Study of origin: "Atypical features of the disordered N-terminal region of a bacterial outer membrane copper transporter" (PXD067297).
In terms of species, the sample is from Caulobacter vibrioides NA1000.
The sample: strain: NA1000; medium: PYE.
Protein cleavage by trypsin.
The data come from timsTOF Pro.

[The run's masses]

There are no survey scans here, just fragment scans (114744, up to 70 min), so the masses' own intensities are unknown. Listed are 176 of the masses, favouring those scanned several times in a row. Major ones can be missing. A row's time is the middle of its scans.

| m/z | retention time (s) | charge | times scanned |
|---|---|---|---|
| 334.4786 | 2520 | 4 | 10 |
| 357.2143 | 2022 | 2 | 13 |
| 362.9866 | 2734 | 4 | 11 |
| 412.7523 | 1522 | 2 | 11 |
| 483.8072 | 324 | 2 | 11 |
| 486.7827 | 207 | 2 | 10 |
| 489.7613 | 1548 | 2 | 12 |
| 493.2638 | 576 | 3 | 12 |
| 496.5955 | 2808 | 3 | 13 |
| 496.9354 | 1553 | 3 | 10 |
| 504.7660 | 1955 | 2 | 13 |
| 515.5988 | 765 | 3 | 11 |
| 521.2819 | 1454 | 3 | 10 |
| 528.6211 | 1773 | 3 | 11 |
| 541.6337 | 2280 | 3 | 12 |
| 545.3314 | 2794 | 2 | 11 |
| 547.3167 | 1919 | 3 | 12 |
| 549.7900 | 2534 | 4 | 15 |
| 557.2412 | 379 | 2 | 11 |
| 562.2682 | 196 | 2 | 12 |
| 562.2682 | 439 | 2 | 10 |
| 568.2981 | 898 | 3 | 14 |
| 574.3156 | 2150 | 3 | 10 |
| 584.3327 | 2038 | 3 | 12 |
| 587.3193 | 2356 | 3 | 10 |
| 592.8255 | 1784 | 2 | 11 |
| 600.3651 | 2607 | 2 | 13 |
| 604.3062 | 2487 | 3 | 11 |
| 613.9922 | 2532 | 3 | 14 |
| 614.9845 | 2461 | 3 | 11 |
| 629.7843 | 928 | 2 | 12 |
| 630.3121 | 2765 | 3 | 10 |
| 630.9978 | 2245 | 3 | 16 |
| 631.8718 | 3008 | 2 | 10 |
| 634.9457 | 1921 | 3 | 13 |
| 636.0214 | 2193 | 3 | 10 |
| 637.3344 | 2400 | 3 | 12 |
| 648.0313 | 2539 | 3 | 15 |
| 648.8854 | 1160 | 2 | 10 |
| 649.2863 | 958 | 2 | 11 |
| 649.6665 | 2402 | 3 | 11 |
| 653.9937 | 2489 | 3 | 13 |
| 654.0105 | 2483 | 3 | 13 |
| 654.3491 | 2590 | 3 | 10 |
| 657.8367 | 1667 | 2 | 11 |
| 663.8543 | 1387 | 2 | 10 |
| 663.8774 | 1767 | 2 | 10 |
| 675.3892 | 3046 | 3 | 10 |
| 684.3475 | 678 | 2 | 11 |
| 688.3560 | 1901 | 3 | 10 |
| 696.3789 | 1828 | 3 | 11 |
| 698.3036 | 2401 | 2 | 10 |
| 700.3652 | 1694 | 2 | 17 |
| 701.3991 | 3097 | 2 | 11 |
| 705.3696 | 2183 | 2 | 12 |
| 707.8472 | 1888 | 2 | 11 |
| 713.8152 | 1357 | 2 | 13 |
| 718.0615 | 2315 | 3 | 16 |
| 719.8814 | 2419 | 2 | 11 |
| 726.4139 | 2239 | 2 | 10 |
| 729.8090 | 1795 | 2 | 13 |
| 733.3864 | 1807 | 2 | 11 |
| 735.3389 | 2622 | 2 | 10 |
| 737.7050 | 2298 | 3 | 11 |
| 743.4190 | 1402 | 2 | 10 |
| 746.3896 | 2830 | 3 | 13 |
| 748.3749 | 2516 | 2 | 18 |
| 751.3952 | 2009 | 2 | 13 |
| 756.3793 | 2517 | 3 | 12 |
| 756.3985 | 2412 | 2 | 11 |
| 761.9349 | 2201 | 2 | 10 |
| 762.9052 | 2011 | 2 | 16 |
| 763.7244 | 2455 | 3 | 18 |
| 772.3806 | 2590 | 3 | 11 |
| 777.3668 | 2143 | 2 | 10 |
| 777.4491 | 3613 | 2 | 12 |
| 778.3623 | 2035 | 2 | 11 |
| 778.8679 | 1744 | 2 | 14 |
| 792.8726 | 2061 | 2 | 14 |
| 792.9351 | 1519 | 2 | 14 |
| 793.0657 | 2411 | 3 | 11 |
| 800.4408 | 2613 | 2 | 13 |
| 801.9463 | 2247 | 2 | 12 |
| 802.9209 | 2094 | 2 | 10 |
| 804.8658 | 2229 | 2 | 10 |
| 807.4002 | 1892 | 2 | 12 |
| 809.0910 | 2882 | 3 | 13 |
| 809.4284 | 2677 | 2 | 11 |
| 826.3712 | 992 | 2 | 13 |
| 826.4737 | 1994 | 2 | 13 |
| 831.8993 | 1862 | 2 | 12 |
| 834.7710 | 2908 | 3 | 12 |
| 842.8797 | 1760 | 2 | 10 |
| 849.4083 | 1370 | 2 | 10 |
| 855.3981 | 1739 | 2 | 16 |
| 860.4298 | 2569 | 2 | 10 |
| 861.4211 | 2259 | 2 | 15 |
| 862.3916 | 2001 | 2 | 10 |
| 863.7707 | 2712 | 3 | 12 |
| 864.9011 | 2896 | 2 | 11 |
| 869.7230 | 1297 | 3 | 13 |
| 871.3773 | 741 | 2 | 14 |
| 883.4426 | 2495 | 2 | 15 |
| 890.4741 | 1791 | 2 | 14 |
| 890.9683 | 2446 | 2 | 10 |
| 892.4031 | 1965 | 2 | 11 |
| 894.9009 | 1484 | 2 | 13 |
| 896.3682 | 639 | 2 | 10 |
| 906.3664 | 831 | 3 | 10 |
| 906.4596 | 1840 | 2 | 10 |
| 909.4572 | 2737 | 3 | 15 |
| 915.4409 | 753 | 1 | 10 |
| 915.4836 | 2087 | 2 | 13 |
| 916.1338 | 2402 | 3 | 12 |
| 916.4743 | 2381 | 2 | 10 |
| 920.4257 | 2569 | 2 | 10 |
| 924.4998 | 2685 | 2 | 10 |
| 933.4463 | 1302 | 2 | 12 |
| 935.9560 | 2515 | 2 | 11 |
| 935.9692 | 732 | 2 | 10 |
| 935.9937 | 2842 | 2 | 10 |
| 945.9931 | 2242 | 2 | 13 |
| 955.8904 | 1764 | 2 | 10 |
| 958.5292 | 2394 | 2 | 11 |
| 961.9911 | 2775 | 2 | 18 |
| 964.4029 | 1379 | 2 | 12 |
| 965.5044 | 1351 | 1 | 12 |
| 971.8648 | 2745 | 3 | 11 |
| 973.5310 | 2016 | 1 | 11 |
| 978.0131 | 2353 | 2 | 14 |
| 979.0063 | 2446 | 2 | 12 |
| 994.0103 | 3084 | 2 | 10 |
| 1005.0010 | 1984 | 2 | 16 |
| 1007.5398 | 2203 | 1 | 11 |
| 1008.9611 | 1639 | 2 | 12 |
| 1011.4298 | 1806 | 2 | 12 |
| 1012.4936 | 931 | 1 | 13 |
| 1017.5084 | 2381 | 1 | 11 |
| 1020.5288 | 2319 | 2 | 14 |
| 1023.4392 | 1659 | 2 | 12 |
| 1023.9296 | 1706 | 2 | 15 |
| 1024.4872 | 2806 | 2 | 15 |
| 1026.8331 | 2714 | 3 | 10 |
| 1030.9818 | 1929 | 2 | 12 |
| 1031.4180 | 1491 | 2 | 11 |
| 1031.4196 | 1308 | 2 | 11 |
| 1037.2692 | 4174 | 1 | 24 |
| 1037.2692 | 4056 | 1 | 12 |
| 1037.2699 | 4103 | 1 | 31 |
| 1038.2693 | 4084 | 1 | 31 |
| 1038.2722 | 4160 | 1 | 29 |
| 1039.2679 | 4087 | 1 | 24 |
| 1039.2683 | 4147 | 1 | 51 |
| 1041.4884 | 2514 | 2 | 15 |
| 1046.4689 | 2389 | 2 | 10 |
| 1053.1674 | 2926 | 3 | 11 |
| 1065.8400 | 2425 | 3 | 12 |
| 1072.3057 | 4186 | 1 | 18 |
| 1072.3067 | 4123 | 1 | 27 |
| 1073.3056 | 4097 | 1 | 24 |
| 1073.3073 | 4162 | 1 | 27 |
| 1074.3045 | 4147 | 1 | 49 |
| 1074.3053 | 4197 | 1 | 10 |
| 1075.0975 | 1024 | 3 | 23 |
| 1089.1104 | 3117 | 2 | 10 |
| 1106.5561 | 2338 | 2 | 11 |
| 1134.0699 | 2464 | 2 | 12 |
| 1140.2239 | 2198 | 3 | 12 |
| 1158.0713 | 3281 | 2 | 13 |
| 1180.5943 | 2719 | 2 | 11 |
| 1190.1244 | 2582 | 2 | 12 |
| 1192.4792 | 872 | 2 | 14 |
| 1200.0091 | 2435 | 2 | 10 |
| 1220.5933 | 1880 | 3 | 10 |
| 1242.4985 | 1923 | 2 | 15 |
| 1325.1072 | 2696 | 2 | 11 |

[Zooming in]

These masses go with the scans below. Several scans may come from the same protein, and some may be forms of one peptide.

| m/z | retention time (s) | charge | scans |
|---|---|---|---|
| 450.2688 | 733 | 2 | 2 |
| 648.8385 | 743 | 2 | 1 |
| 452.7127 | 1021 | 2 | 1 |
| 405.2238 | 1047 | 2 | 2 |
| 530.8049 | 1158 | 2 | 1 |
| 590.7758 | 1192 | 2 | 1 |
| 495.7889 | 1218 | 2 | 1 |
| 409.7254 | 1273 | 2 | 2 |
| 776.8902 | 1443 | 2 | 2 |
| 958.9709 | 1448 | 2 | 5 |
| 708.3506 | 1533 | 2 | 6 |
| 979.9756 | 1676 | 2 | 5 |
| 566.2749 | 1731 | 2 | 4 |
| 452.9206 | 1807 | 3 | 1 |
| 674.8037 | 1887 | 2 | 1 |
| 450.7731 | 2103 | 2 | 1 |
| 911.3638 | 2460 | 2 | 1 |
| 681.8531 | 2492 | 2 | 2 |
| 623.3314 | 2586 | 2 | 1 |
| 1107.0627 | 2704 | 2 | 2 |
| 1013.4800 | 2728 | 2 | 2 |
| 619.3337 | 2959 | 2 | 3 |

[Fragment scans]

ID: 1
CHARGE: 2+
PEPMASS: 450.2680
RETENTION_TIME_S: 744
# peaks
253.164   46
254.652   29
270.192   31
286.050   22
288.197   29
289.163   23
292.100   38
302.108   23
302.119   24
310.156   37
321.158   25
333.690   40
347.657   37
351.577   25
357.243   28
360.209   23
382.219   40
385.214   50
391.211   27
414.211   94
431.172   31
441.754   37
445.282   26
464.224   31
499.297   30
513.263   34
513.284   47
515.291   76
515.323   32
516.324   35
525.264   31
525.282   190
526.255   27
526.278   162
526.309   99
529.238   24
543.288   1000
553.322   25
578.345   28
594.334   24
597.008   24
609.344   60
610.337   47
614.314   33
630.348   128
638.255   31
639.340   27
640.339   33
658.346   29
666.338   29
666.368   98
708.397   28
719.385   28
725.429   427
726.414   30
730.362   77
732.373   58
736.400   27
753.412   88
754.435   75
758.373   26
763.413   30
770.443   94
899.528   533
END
What each peak is: 253.164 [b2-NH3] | 270.192 [b2] | 357.243 [y3] | 385.214 [b3] | 441.754 [precursor-NH3++] | 515.291 [a5] | 515.323 [y5] | 525.282 [b5-H2O] | 526.255 [b5-NH3] | 543.288 [b5] | 630.348 [y6] | 640.339 [b6] | 725.429 [a7] | 736.400 [b7-NH3] | 753.412 [b7] | 899.528 [precursor]
Possible identities: {"IRDASPIK": "secure"}

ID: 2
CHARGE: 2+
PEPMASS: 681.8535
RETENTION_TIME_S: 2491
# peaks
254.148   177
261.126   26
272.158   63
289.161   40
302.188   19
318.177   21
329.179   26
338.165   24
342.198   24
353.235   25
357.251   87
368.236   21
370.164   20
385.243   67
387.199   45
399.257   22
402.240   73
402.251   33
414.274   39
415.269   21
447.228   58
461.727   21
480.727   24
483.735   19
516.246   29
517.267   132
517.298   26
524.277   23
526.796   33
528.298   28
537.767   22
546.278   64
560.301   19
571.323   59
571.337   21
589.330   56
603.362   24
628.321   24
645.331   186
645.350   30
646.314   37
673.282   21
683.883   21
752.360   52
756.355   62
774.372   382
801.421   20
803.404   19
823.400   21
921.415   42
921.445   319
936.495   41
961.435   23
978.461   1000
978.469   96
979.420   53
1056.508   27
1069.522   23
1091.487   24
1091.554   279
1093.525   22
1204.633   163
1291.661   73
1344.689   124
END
What each peak is: 254.148 [b3-H2O] | 272.158 [b3] | 289.161 [y2] | 357.251 [a4] | 385.243 [b4] | 402.251 [y3] | 480.727 [y8-H2O++] | 517.267 [y4] | 537.767 [y9-NH3++] | 546.278 [y9++] | 571.323 [b6-H2O] | 589.330 [b6] | 645.331 [y5] | 756.355 [y6-H2O] | 774.372 [y6] | 921.445 [y7] | 961.435 [y8-NH3] | 978.461 [y8] | 1091.554 [y9] | 1204.633 [y10] | 1291.661 [y11]
Possible identities: {"ASLLGFEQDLNR": "secure"}

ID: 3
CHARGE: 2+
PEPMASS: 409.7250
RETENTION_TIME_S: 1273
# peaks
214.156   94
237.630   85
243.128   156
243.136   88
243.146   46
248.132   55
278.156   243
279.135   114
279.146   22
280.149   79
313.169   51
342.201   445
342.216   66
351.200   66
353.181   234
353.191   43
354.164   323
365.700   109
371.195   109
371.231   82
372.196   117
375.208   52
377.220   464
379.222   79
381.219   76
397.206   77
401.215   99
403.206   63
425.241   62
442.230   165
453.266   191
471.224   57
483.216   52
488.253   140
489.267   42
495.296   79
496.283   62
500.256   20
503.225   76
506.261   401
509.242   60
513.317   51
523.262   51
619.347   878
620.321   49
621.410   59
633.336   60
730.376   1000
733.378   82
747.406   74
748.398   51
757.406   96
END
What each peak is: 278.156 [y2] | 342.201 [int LEV] | 353.181 [int QLE-H2O] | 365.700 [y6-NH3++] | 371.195 [int QLE] | 377.220 [y3] | 401.215 [precursor-NH3++] | 442.230 [b4] | 488.253 [y4-H2O] | 506.261 [y4] | 619.347 [y5] | 730.376 [y6-NH3] | 747.406 [y6]
Possible identities: {"AQLEVMK": "secure"}

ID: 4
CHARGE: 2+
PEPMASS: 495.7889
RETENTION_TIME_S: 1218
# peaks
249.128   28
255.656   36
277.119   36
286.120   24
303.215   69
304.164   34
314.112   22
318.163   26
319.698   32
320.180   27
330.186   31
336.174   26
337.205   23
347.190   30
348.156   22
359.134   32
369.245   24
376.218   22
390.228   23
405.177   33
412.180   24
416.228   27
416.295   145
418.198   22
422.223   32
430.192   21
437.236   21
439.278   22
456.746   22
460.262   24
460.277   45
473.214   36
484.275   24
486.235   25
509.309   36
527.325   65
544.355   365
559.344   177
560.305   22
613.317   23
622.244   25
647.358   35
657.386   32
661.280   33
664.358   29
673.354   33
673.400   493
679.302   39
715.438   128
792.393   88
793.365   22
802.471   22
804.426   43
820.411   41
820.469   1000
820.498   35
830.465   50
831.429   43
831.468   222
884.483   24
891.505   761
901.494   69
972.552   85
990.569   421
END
What each peak is: 277.119 [int FE] | 303.215 [y2] | 337.205 [y5++] | 348.156 [int AFE] | 405.177 [int FEQ] | 416.295 [y3] | 527.325 [y4-NH3] | 544.355 [y4] | 673.400 [y5] | 820.469 [y6] | 891.505 [y7] | 990.569 [precursor]
Possible identities: {"VAFEQLKR": "secure"}
Another precursor seems to contribute: SADGVVIEAK [z=2] - 347.190 [y3] | 430.192 [b5] | 460.277 [y4] | 559.344 [y5] | 715.438 [y7] | 830.465 [y8] | 901.494 [y9]

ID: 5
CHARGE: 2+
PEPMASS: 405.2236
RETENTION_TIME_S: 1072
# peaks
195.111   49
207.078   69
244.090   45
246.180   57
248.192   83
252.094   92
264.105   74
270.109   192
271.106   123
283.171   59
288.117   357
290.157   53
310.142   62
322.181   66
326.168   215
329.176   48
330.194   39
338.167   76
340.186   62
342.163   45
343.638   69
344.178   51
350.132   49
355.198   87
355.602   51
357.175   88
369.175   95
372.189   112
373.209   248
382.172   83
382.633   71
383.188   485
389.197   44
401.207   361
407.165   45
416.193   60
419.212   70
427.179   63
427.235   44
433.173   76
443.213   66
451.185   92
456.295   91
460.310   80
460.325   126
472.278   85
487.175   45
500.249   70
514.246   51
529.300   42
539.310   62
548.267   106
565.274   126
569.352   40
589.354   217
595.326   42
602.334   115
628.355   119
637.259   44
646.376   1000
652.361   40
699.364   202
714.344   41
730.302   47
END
What each peak is: 246.180 [y2] | 270.109 [int GET-H2O] | 288.117 [int GET] | 326.168 [int ETI-H2O] | 344.178 [int ETI] | 350.132 [b3] | 433.173 [b4-H2O] | 451.185 [b4] | 460.310 [y4] | 589.354 [y5] | 646.376 [y6]
Possible identities: {"YGETIVK": "probable"}

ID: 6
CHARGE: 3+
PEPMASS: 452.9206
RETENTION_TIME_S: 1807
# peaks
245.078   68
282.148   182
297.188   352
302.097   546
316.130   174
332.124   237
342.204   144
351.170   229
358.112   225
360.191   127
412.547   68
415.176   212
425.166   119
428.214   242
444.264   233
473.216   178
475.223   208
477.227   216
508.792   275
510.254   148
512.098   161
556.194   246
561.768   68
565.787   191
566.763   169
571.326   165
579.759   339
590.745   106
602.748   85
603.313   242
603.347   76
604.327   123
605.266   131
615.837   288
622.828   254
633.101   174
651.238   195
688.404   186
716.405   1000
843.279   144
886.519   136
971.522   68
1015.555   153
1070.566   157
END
What each peak is: 302.097 [int DEG] | 342.204 [b3] | 475.223 [y4] | 510.254 [b5-H2O] | 565.787 [y10++] | 603.313 [y5] | 716.405 [y6] | 886.519 [y8] | 1015.555 [y9]
Possible identities: {"LLDEGLLKDNAR": "secure"}

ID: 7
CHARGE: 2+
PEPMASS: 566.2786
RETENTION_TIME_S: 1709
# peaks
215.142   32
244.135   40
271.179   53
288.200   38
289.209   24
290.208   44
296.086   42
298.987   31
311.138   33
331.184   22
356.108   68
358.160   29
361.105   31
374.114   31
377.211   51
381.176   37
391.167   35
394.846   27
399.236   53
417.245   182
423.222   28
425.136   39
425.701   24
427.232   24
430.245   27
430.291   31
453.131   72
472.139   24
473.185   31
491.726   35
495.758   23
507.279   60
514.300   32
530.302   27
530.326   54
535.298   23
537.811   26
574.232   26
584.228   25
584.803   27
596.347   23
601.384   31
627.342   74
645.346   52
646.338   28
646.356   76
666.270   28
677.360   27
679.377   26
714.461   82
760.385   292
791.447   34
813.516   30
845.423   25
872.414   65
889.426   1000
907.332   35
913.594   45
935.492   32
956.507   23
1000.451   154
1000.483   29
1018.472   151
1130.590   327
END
What each peak is: 215.142 [a2] | 271.179 [y2-NH3] | 288.200 [y2] | 358.160 [int DLE] | 399.236 [y3-H2O] | 417.245 [y3] | 473.185 [int EDDL] | 530.326 [y4] | 584.228 [b5-H2O] | 627.342 [y5-H2O] | 645.346 [y5] | 760.385 [y6] | 872.414 [y7-NH3] | 889.426 [y7] | 1000.451 [y8-H2O] | 1018.472 [y8]
Possible identities: {"LEEDDLEIR": "secure"}

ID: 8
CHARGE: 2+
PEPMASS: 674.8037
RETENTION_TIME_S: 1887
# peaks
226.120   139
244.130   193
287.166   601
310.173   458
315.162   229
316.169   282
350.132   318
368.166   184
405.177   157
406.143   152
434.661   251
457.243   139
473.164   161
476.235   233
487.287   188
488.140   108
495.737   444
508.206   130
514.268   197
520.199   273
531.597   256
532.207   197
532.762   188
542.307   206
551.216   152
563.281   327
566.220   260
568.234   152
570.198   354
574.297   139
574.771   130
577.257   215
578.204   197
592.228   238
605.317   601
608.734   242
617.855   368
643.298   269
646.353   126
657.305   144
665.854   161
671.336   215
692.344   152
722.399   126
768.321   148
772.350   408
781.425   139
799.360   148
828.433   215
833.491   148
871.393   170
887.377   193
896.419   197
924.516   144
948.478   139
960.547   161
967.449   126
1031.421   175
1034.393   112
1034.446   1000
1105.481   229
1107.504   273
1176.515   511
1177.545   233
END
What each peak is: 226.120 [b3-H2O] | 244.130 [b3] | 310.173 [y2] | 315.162 [b4] | 405.177 [int AAFD] | 457.243 [y3] | 514.268 [y4] | 577.257 [b6] | 643.298 [y5] | 772.350 [y6] | 887.377 [y7] | 1034.446 [y8] | 1105.481 [y9] | 1176.515 [y10]
Possible identities: {"TAAAFDEEGFYK": "secure"}

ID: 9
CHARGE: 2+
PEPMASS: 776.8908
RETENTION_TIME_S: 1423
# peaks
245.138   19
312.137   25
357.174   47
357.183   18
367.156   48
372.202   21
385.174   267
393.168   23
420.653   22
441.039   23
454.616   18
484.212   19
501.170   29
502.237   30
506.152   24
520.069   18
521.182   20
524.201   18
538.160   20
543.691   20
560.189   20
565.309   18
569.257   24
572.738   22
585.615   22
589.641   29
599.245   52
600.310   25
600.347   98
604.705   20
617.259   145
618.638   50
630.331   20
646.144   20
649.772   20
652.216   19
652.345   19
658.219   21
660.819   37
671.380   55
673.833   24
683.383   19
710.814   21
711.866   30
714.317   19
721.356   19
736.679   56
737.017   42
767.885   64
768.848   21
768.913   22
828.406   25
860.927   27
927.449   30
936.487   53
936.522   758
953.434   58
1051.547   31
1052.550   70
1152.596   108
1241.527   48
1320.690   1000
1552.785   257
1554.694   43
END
What each peak is: 312.137 [b3-H2O] | 385.174 [int PATD] | 502.237 [b5] | 599.245 [b6-H2O] | 600.347 [y6] | 617.259 [b6] | 652.345 [y14-NH3++] | 671.380 [y7] | 714.317 [b7] | 767.885 [precursor-H2O++] | 936.522 [y10] | 953.434 [b10] | 1051.547 [y11] | 1152.596 [y12] | 1320.690 [y14]
Possible identities: {"MTPATDPPAAPGAVTR": "probable"}

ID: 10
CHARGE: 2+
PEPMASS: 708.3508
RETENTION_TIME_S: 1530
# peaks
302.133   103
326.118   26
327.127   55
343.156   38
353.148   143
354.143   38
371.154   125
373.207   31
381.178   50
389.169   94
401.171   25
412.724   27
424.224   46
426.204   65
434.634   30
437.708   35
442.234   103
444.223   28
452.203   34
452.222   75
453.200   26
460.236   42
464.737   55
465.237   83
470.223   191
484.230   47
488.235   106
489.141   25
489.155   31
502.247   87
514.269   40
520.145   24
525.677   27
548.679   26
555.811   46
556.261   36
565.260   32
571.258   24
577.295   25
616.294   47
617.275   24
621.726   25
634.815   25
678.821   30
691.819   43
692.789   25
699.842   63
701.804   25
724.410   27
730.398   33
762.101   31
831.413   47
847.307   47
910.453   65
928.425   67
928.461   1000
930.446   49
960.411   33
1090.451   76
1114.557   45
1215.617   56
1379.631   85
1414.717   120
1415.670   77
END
What each peak is: 302.133 [b3] | 371.154 [b4-H2O] | 373.207 [y3] | 389.169 [b4] | 460.236 [a5] | 464.737 [y8++] | 470.223 [b5-H2O] | 488.235 [b5] | 502.247 [y4] | 514.269 [y9++] | 556.261 [int PTLDE] | 617.275 [y5] | 699.842 [precursor-NH3++] | 831.413 [y7] | 910.453 [y8-H2O] | 928.461 [y8] | 1114.557 [y10] | 1215.617 [y11]
Possible identities: {"AETSVPTLDEPEK": "secure"}

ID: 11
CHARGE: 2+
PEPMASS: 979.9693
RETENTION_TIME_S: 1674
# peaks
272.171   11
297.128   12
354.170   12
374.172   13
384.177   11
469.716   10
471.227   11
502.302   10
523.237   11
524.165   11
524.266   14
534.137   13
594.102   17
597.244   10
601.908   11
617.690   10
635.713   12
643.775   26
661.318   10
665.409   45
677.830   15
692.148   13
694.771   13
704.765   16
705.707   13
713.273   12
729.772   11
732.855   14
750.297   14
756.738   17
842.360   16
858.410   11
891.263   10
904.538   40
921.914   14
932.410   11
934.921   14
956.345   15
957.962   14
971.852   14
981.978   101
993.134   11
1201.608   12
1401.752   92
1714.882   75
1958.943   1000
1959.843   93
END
What each peak is: 272.171 [y2] | 502.302 [y10++] | 665.409 [y6] | 904.538 [y9] | 956.345 [b9] | 1401.752 [y14] | 1714.882 [y17] | 1958.943 [precursor]
Possible identities: {"[Acetyl]-SDPTDPADDVPAAPAPKPR": "probable"}

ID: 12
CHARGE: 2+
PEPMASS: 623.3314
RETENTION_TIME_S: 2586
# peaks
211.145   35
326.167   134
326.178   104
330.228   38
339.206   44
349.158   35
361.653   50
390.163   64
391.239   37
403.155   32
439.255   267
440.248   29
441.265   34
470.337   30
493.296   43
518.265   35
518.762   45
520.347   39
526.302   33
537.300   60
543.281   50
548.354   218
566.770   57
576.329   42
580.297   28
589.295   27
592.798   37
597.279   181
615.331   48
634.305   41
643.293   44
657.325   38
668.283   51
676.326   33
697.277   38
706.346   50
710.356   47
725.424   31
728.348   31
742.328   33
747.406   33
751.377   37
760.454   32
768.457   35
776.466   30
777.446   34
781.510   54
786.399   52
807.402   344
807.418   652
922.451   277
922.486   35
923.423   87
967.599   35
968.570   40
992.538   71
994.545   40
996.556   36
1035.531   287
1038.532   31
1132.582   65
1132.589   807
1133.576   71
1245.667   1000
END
What each peak is: 211.145 [b2] | 339.206 [int PIQ] | 439.255 [b4] | 518.265 [y8++] | 518.762 [y8++ 13C] | 597.279 [y4] | 710.356 [y5] | 777.446 [b7] | 807.418 [y6] | 922.451 [y7] | 1035.531 [y8] | 1132.582 [y9] | 1133.576 [y9 13C] | 1245.667 [precursor]
Possible identities: {"LPLDPIQMYR": "probable"}

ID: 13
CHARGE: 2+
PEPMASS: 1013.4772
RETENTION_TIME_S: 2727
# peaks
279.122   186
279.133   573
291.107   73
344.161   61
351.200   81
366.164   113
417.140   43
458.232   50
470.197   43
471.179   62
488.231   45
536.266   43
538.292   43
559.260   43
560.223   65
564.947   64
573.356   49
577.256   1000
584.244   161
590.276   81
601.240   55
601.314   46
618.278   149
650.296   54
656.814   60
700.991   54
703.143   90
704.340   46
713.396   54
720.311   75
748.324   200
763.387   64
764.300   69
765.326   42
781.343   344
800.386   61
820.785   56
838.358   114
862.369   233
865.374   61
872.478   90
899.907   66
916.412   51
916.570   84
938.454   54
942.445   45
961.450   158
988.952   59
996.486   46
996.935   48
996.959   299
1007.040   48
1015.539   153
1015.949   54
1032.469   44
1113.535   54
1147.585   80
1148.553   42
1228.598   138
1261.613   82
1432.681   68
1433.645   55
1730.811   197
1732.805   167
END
What each peak is: nothing assigned
Possible identities: unidentified

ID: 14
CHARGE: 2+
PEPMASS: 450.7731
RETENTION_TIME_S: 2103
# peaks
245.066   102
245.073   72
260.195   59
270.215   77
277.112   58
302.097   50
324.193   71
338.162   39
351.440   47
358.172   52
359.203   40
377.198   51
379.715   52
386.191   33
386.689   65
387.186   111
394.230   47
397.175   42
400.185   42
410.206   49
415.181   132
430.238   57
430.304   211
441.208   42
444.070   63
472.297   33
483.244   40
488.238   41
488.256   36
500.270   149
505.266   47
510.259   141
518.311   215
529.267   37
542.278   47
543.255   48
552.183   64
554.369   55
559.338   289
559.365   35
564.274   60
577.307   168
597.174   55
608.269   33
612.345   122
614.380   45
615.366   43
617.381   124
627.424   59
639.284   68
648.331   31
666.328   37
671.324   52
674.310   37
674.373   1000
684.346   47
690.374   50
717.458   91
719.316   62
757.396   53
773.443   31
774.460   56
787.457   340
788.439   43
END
Relative to scan 6, the neutral mass is about 456.21 Da lighter. Moved by the same mass: that scan's y6 to 260.195 (y2 here), y8 to 430.304 (y4 here), y9 to 559.338 (y5 here).
What each peak is: 260.195 [y2] | 302.097 [int DEG] | 324.193 [b3-H2O] | 394.230 [y7++] | 415.181 [int LDEG] | 430.304 [y4] | 510.259 [b5-H2O] | 559.338 [y5] | 674.373 [y6] | 787.457 [y7]
Possible identities: {"LLDEGLLK": "secure"}

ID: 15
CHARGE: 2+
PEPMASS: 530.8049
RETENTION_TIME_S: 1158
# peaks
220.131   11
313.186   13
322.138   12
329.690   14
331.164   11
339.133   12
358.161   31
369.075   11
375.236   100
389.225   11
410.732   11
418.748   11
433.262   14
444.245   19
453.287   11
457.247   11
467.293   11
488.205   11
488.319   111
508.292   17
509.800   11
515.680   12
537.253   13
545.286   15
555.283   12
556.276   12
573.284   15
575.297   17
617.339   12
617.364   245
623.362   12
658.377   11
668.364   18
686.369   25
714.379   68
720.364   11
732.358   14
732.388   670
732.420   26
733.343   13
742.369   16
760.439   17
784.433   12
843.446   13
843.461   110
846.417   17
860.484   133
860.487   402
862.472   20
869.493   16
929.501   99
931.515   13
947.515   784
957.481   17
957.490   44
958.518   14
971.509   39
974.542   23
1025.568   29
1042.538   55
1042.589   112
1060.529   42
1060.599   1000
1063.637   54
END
What each peak is: 331.164 [int SKD] | 358.161 [int DEI] | 375.236 [y3] | 444.245 [b4] | 488.319 [y4] | 555.283 [b5-H2O] | 573.284 [b5] | 617.364 [y5] | 658.377 [a6] | 668.364 [b6-H2O] | 686.369 [b6] | 714.379 [y6-H2O] | 732.388 [y6] | 843.461 [y7-NH3] | 860.484 [y7] | 929.501 [y8-H2O] | 947.515 [y8] | 1060.599 [precursor]
Possible identities: {"LSKDEILSR": "secure"}

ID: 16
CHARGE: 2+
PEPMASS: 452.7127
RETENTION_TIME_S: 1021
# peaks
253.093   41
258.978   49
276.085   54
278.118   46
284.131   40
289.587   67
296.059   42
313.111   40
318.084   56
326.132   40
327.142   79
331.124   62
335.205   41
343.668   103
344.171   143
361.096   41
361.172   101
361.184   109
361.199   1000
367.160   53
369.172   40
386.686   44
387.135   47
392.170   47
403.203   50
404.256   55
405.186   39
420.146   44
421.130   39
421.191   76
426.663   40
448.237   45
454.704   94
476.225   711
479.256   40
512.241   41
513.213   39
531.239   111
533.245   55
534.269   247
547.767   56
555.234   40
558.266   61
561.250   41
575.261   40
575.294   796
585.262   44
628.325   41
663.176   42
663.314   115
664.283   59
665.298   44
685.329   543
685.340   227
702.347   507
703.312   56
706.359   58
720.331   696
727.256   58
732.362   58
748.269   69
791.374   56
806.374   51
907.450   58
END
What each peak is: 421.191 [y3] | 534.269 [y4] | 663.314 [y5] | 703.312 [y6-NH3] | 720.331 [y6]
Possible identities: {"SPGEIMDR": "secure"}

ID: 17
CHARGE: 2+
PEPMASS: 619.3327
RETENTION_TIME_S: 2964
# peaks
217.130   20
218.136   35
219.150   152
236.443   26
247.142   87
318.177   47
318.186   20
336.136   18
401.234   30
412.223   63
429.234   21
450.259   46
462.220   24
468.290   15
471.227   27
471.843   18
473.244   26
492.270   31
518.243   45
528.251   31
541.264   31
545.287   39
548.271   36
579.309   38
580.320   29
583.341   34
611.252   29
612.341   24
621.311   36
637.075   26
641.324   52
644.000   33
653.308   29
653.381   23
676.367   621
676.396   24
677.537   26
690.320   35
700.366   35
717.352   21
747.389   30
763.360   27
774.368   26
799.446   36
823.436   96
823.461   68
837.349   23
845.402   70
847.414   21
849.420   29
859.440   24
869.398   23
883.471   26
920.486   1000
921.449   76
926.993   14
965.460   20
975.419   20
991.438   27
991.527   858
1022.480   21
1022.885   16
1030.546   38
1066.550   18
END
What each peak is: nothing assigned
Possible identities: unidentified

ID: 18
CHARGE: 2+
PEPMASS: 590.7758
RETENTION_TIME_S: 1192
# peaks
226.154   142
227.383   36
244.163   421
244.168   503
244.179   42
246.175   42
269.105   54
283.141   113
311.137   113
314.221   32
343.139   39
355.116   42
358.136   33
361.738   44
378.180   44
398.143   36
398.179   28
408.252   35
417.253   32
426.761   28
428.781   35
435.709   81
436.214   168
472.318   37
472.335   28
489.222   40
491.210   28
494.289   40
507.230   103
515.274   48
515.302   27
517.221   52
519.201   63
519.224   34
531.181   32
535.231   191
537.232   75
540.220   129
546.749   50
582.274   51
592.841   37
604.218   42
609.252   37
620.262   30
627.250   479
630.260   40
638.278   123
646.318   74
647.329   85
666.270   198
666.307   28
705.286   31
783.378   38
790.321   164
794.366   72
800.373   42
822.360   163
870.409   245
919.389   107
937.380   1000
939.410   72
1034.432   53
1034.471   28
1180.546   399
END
What each peak is: 226.154 [y2-H2O] | 244.168 [y2] | 269.105 [int HM] | 283.141 [a2] | 311.137 [b2] | 435.709 [y8++] | 507.230 [a4] | 515.274 [y5] | 517.221 [b4-H2O] | 519.201 [int YSHM] | 535.231 [b4] | 646.318 [y6] | 666.270 [b5] | 705.286 [b6-H2O] | 783.378 [y7] | 794.366 [a7] | 822.360 [b7] | 870.409 [y8] | 919.389 [b8-H2O] | 937.380 [b8] | 1034.432 [b9] | 1180.546 [precursor]
Possible identities: {"FYSHMGVDPK": "secure"}

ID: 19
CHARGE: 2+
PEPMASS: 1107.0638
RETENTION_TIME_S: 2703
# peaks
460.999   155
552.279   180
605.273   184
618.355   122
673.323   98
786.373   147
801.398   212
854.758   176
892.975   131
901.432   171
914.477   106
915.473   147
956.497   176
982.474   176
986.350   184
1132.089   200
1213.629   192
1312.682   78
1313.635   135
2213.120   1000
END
What each peak is: 605.273 [y5] | 801.398 [y7] | 901.432 [b9] | 914.477 [y8] | 982.474 [b10-H2O] | 1213.629 [y11] | 1312.682 [y12] | 2213.120 [precursor]
Possible identities: {"TITQAEADAVGEILPVEAEEK": "probable"}

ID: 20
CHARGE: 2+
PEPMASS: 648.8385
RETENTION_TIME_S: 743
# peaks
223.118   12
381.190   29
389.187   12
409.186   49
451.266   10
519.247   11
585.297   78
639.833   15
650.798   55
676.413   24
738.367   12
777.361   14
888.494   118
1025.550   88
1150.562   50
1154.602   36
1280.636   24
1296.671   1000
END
What each peak is: 381.190 [a4] | 389.187 [b7++] | 409.186 [b4] | 519.247 [b9++] | 639.833 [precursor-H2O++] | 676.413 [y5] | 777.361 [b7] | 888.494 [y7] | 1025.550 [y8] | 1150.562 [b10] | 1154.602 [y9] | 1296.671 [precursor]
Possible identities: {"AAEHPDRPYLK": "secure"}

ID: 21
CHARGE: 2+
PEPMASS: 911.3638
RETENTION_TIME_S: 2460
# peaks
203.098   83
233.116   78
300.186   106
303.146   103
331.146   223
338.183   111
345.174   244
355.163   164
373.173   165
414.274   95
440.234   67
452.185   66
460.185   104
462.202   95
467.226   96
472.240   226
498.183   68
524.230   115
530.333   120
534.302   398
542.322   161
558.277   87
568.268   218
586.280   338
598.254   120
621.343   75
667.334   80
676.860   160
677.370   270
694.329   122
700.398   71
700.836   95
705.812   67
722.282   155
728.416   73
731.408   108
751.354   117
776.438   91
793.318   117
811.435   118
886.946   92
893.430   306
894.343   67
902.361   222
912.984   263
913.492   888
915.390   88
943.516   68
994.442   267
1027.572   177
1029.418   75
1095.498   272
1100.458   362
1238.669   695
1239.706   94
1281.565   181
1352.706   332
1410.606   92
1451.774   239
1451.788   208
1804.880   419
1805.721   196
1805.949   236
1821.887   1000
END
What each peak is: 303.146 [a4] | 331.146 [b4] | 338.183 [y2] | 460.185 [b5] | 467.226 [y3] | 722.282 [b7] | 793.318 [b8] | 902.361 [precursor-H2O++] | 1029.418 [y8] | 1100.458 [y9]
Possible identities: {"GAAMEDFADNMAMEYR": "probable"}
Another precursor seems to contribute: TVVLEWTNEGC[Carbamidomethyl]PYVR [z=2] - 534.302 [y4] | 542.322 [b5] | 751.354 [y6] | 994.442 [y8] | 1095.498 [y9] | 1281.565 [y10] | 1410.606 [y11]

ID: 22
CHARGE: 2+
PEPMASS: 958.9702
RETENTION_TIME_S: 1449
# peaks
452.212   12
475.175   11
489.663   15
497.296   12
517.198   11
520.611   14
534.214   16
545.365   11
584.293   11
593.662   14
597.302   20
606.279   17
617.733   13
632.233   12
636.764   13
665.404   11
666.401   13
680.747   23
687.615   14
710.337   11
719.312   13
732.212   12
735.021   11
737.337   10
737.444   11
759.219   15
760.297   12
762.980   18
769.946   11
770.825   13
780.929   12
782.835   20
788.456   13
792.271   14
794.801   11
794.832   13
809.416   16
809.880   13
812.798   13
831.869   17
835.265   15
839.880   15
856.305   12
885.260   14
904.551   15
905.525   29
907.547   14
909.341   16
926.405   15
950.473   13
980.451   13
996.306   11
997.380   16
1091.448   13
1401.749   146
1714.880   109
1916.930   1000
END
Compared with scan 11, the neutral mass is about 42.00 Da lighter. Recurring here: scan 11's y6, y14 and y17.
What each peak is: 665.404 [y6] | 809.416 [y16++] | 1401.749 [y14] | 1714.880 [y17] | 1916.930 [precursor]
Possible identities: {"SDPTDPADDVPAAPAPKPR": "probable"}

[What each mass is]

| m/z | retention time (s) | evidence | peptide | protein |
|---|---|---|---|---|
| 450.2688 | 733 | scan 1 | IRDASPIK | Patatin-like phospholipase (A0A0H3CD81) |
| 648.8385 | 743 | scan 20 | AAEHPDRPYLK | Feruloyl-CoA synthetase (A0A0H3CBL8) |
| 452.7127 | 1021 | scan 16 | SPGEIMDR | Patatin-like phospholipase (A0A0H3CD81) |
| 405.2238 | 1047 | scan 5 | YGETIVK | pbp1A |
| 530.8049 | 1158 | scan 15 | LSKDEILSR | pbp1A |
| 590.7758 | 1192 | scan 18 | FYSHMGVDPK | pbp1A |
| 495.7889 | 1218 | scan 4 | VAFEQLKR | 3-hydroxyisobutyryl-CoA hydrolase (A0A0H3C7V7) |
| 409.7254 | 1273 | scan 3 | AQLEVMK | 3-hydroxyisobutyryl-CoA hydrolase (A0A0H3C7V7) |
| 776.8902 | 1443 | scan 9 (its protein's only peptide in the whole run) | MTPATDPPAAPGAVTR | MFS transporter (A0A0H3C619) (rests on one peptide) |
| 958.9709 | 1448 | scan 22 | SDPTDPADDVPAAPAPKPR | pbp1A |
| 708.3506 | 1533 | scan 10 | AETSVPTLDEPEK | pbp1A |
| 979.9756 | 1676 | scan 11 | [Acetyl]-SDPTDPADDVPAAPAPKPR | pbp1A |
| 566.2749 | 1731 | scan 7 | LEEDDLEIR | Patatin-like phospholipase (A0A0H3CD81) |
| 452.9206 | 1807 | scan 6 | LLDEGLLKDNAR | Patatin-like phospholipase (A0A0H3CD81) |
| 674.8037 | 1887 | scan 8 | TAAAFDEEGFYK | Feruloyl-CoA synthetase (A0A0H3CBL8) |
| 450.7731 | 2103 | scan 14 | LLDEGLLK | Patatin-like phospholipase (A0A0H3CD81) |
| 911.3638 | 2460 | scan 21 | GAAMEDFADNMAMEYR | 3-hydroxyisobutyryl-CoA hydrolase (A0A0H3C7V7) |
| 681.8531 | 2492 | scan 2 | ASLLGFEQDLNR | 3-hydroxyisobutyryl-CoA hydrolase (A0A0H3C7V7) |
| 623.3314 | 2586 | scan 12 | LPLDPIQMYR | Epoxide hydrolase (A0A0H3C661) |
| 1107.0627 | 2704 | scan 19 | TITQAEADAVGEILPVEAEEK | pbp1A |
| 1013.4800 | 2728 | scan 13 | unlabelled | - |
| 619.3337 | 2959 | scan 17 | unlabelled | - |

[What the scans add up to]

- Scans 1, 6, 7, 14 and 16: 5 peptides of Patatin-like phospholipase (CCNA_03494, A0A0H3CD81). These scans cover residues 38-46, 152-159, 244-251 and 274-285 of its 353 residues.
- Scans 2, 3, 4 and 21: 4 peptides of 3-hydroxyisobutyryl-CoA hydrolase (CCNA_01414, A0A0H3C7V7). These scans cover residues 219-230, 254-260 and 269-292 of its 350 residues.
- Scans 5, 10, 11, 15, 18, 19 and 22: 6 peptides of Multimodular transpeptidase-transglycosylase PBP 1A (pbp1A, A0A0H3C701). These scans cover residues 2-20, 153-165, 256-265, 320-328, 400-420 and 443-449 of its 794 residues.
- Scans 8 and 20: 2 peptides of Feruloyl-CoA synthetase (CCNA_03446, A0A0H3CBL8). These scans cover residues 61-71 and 445-456 of its 621 residues.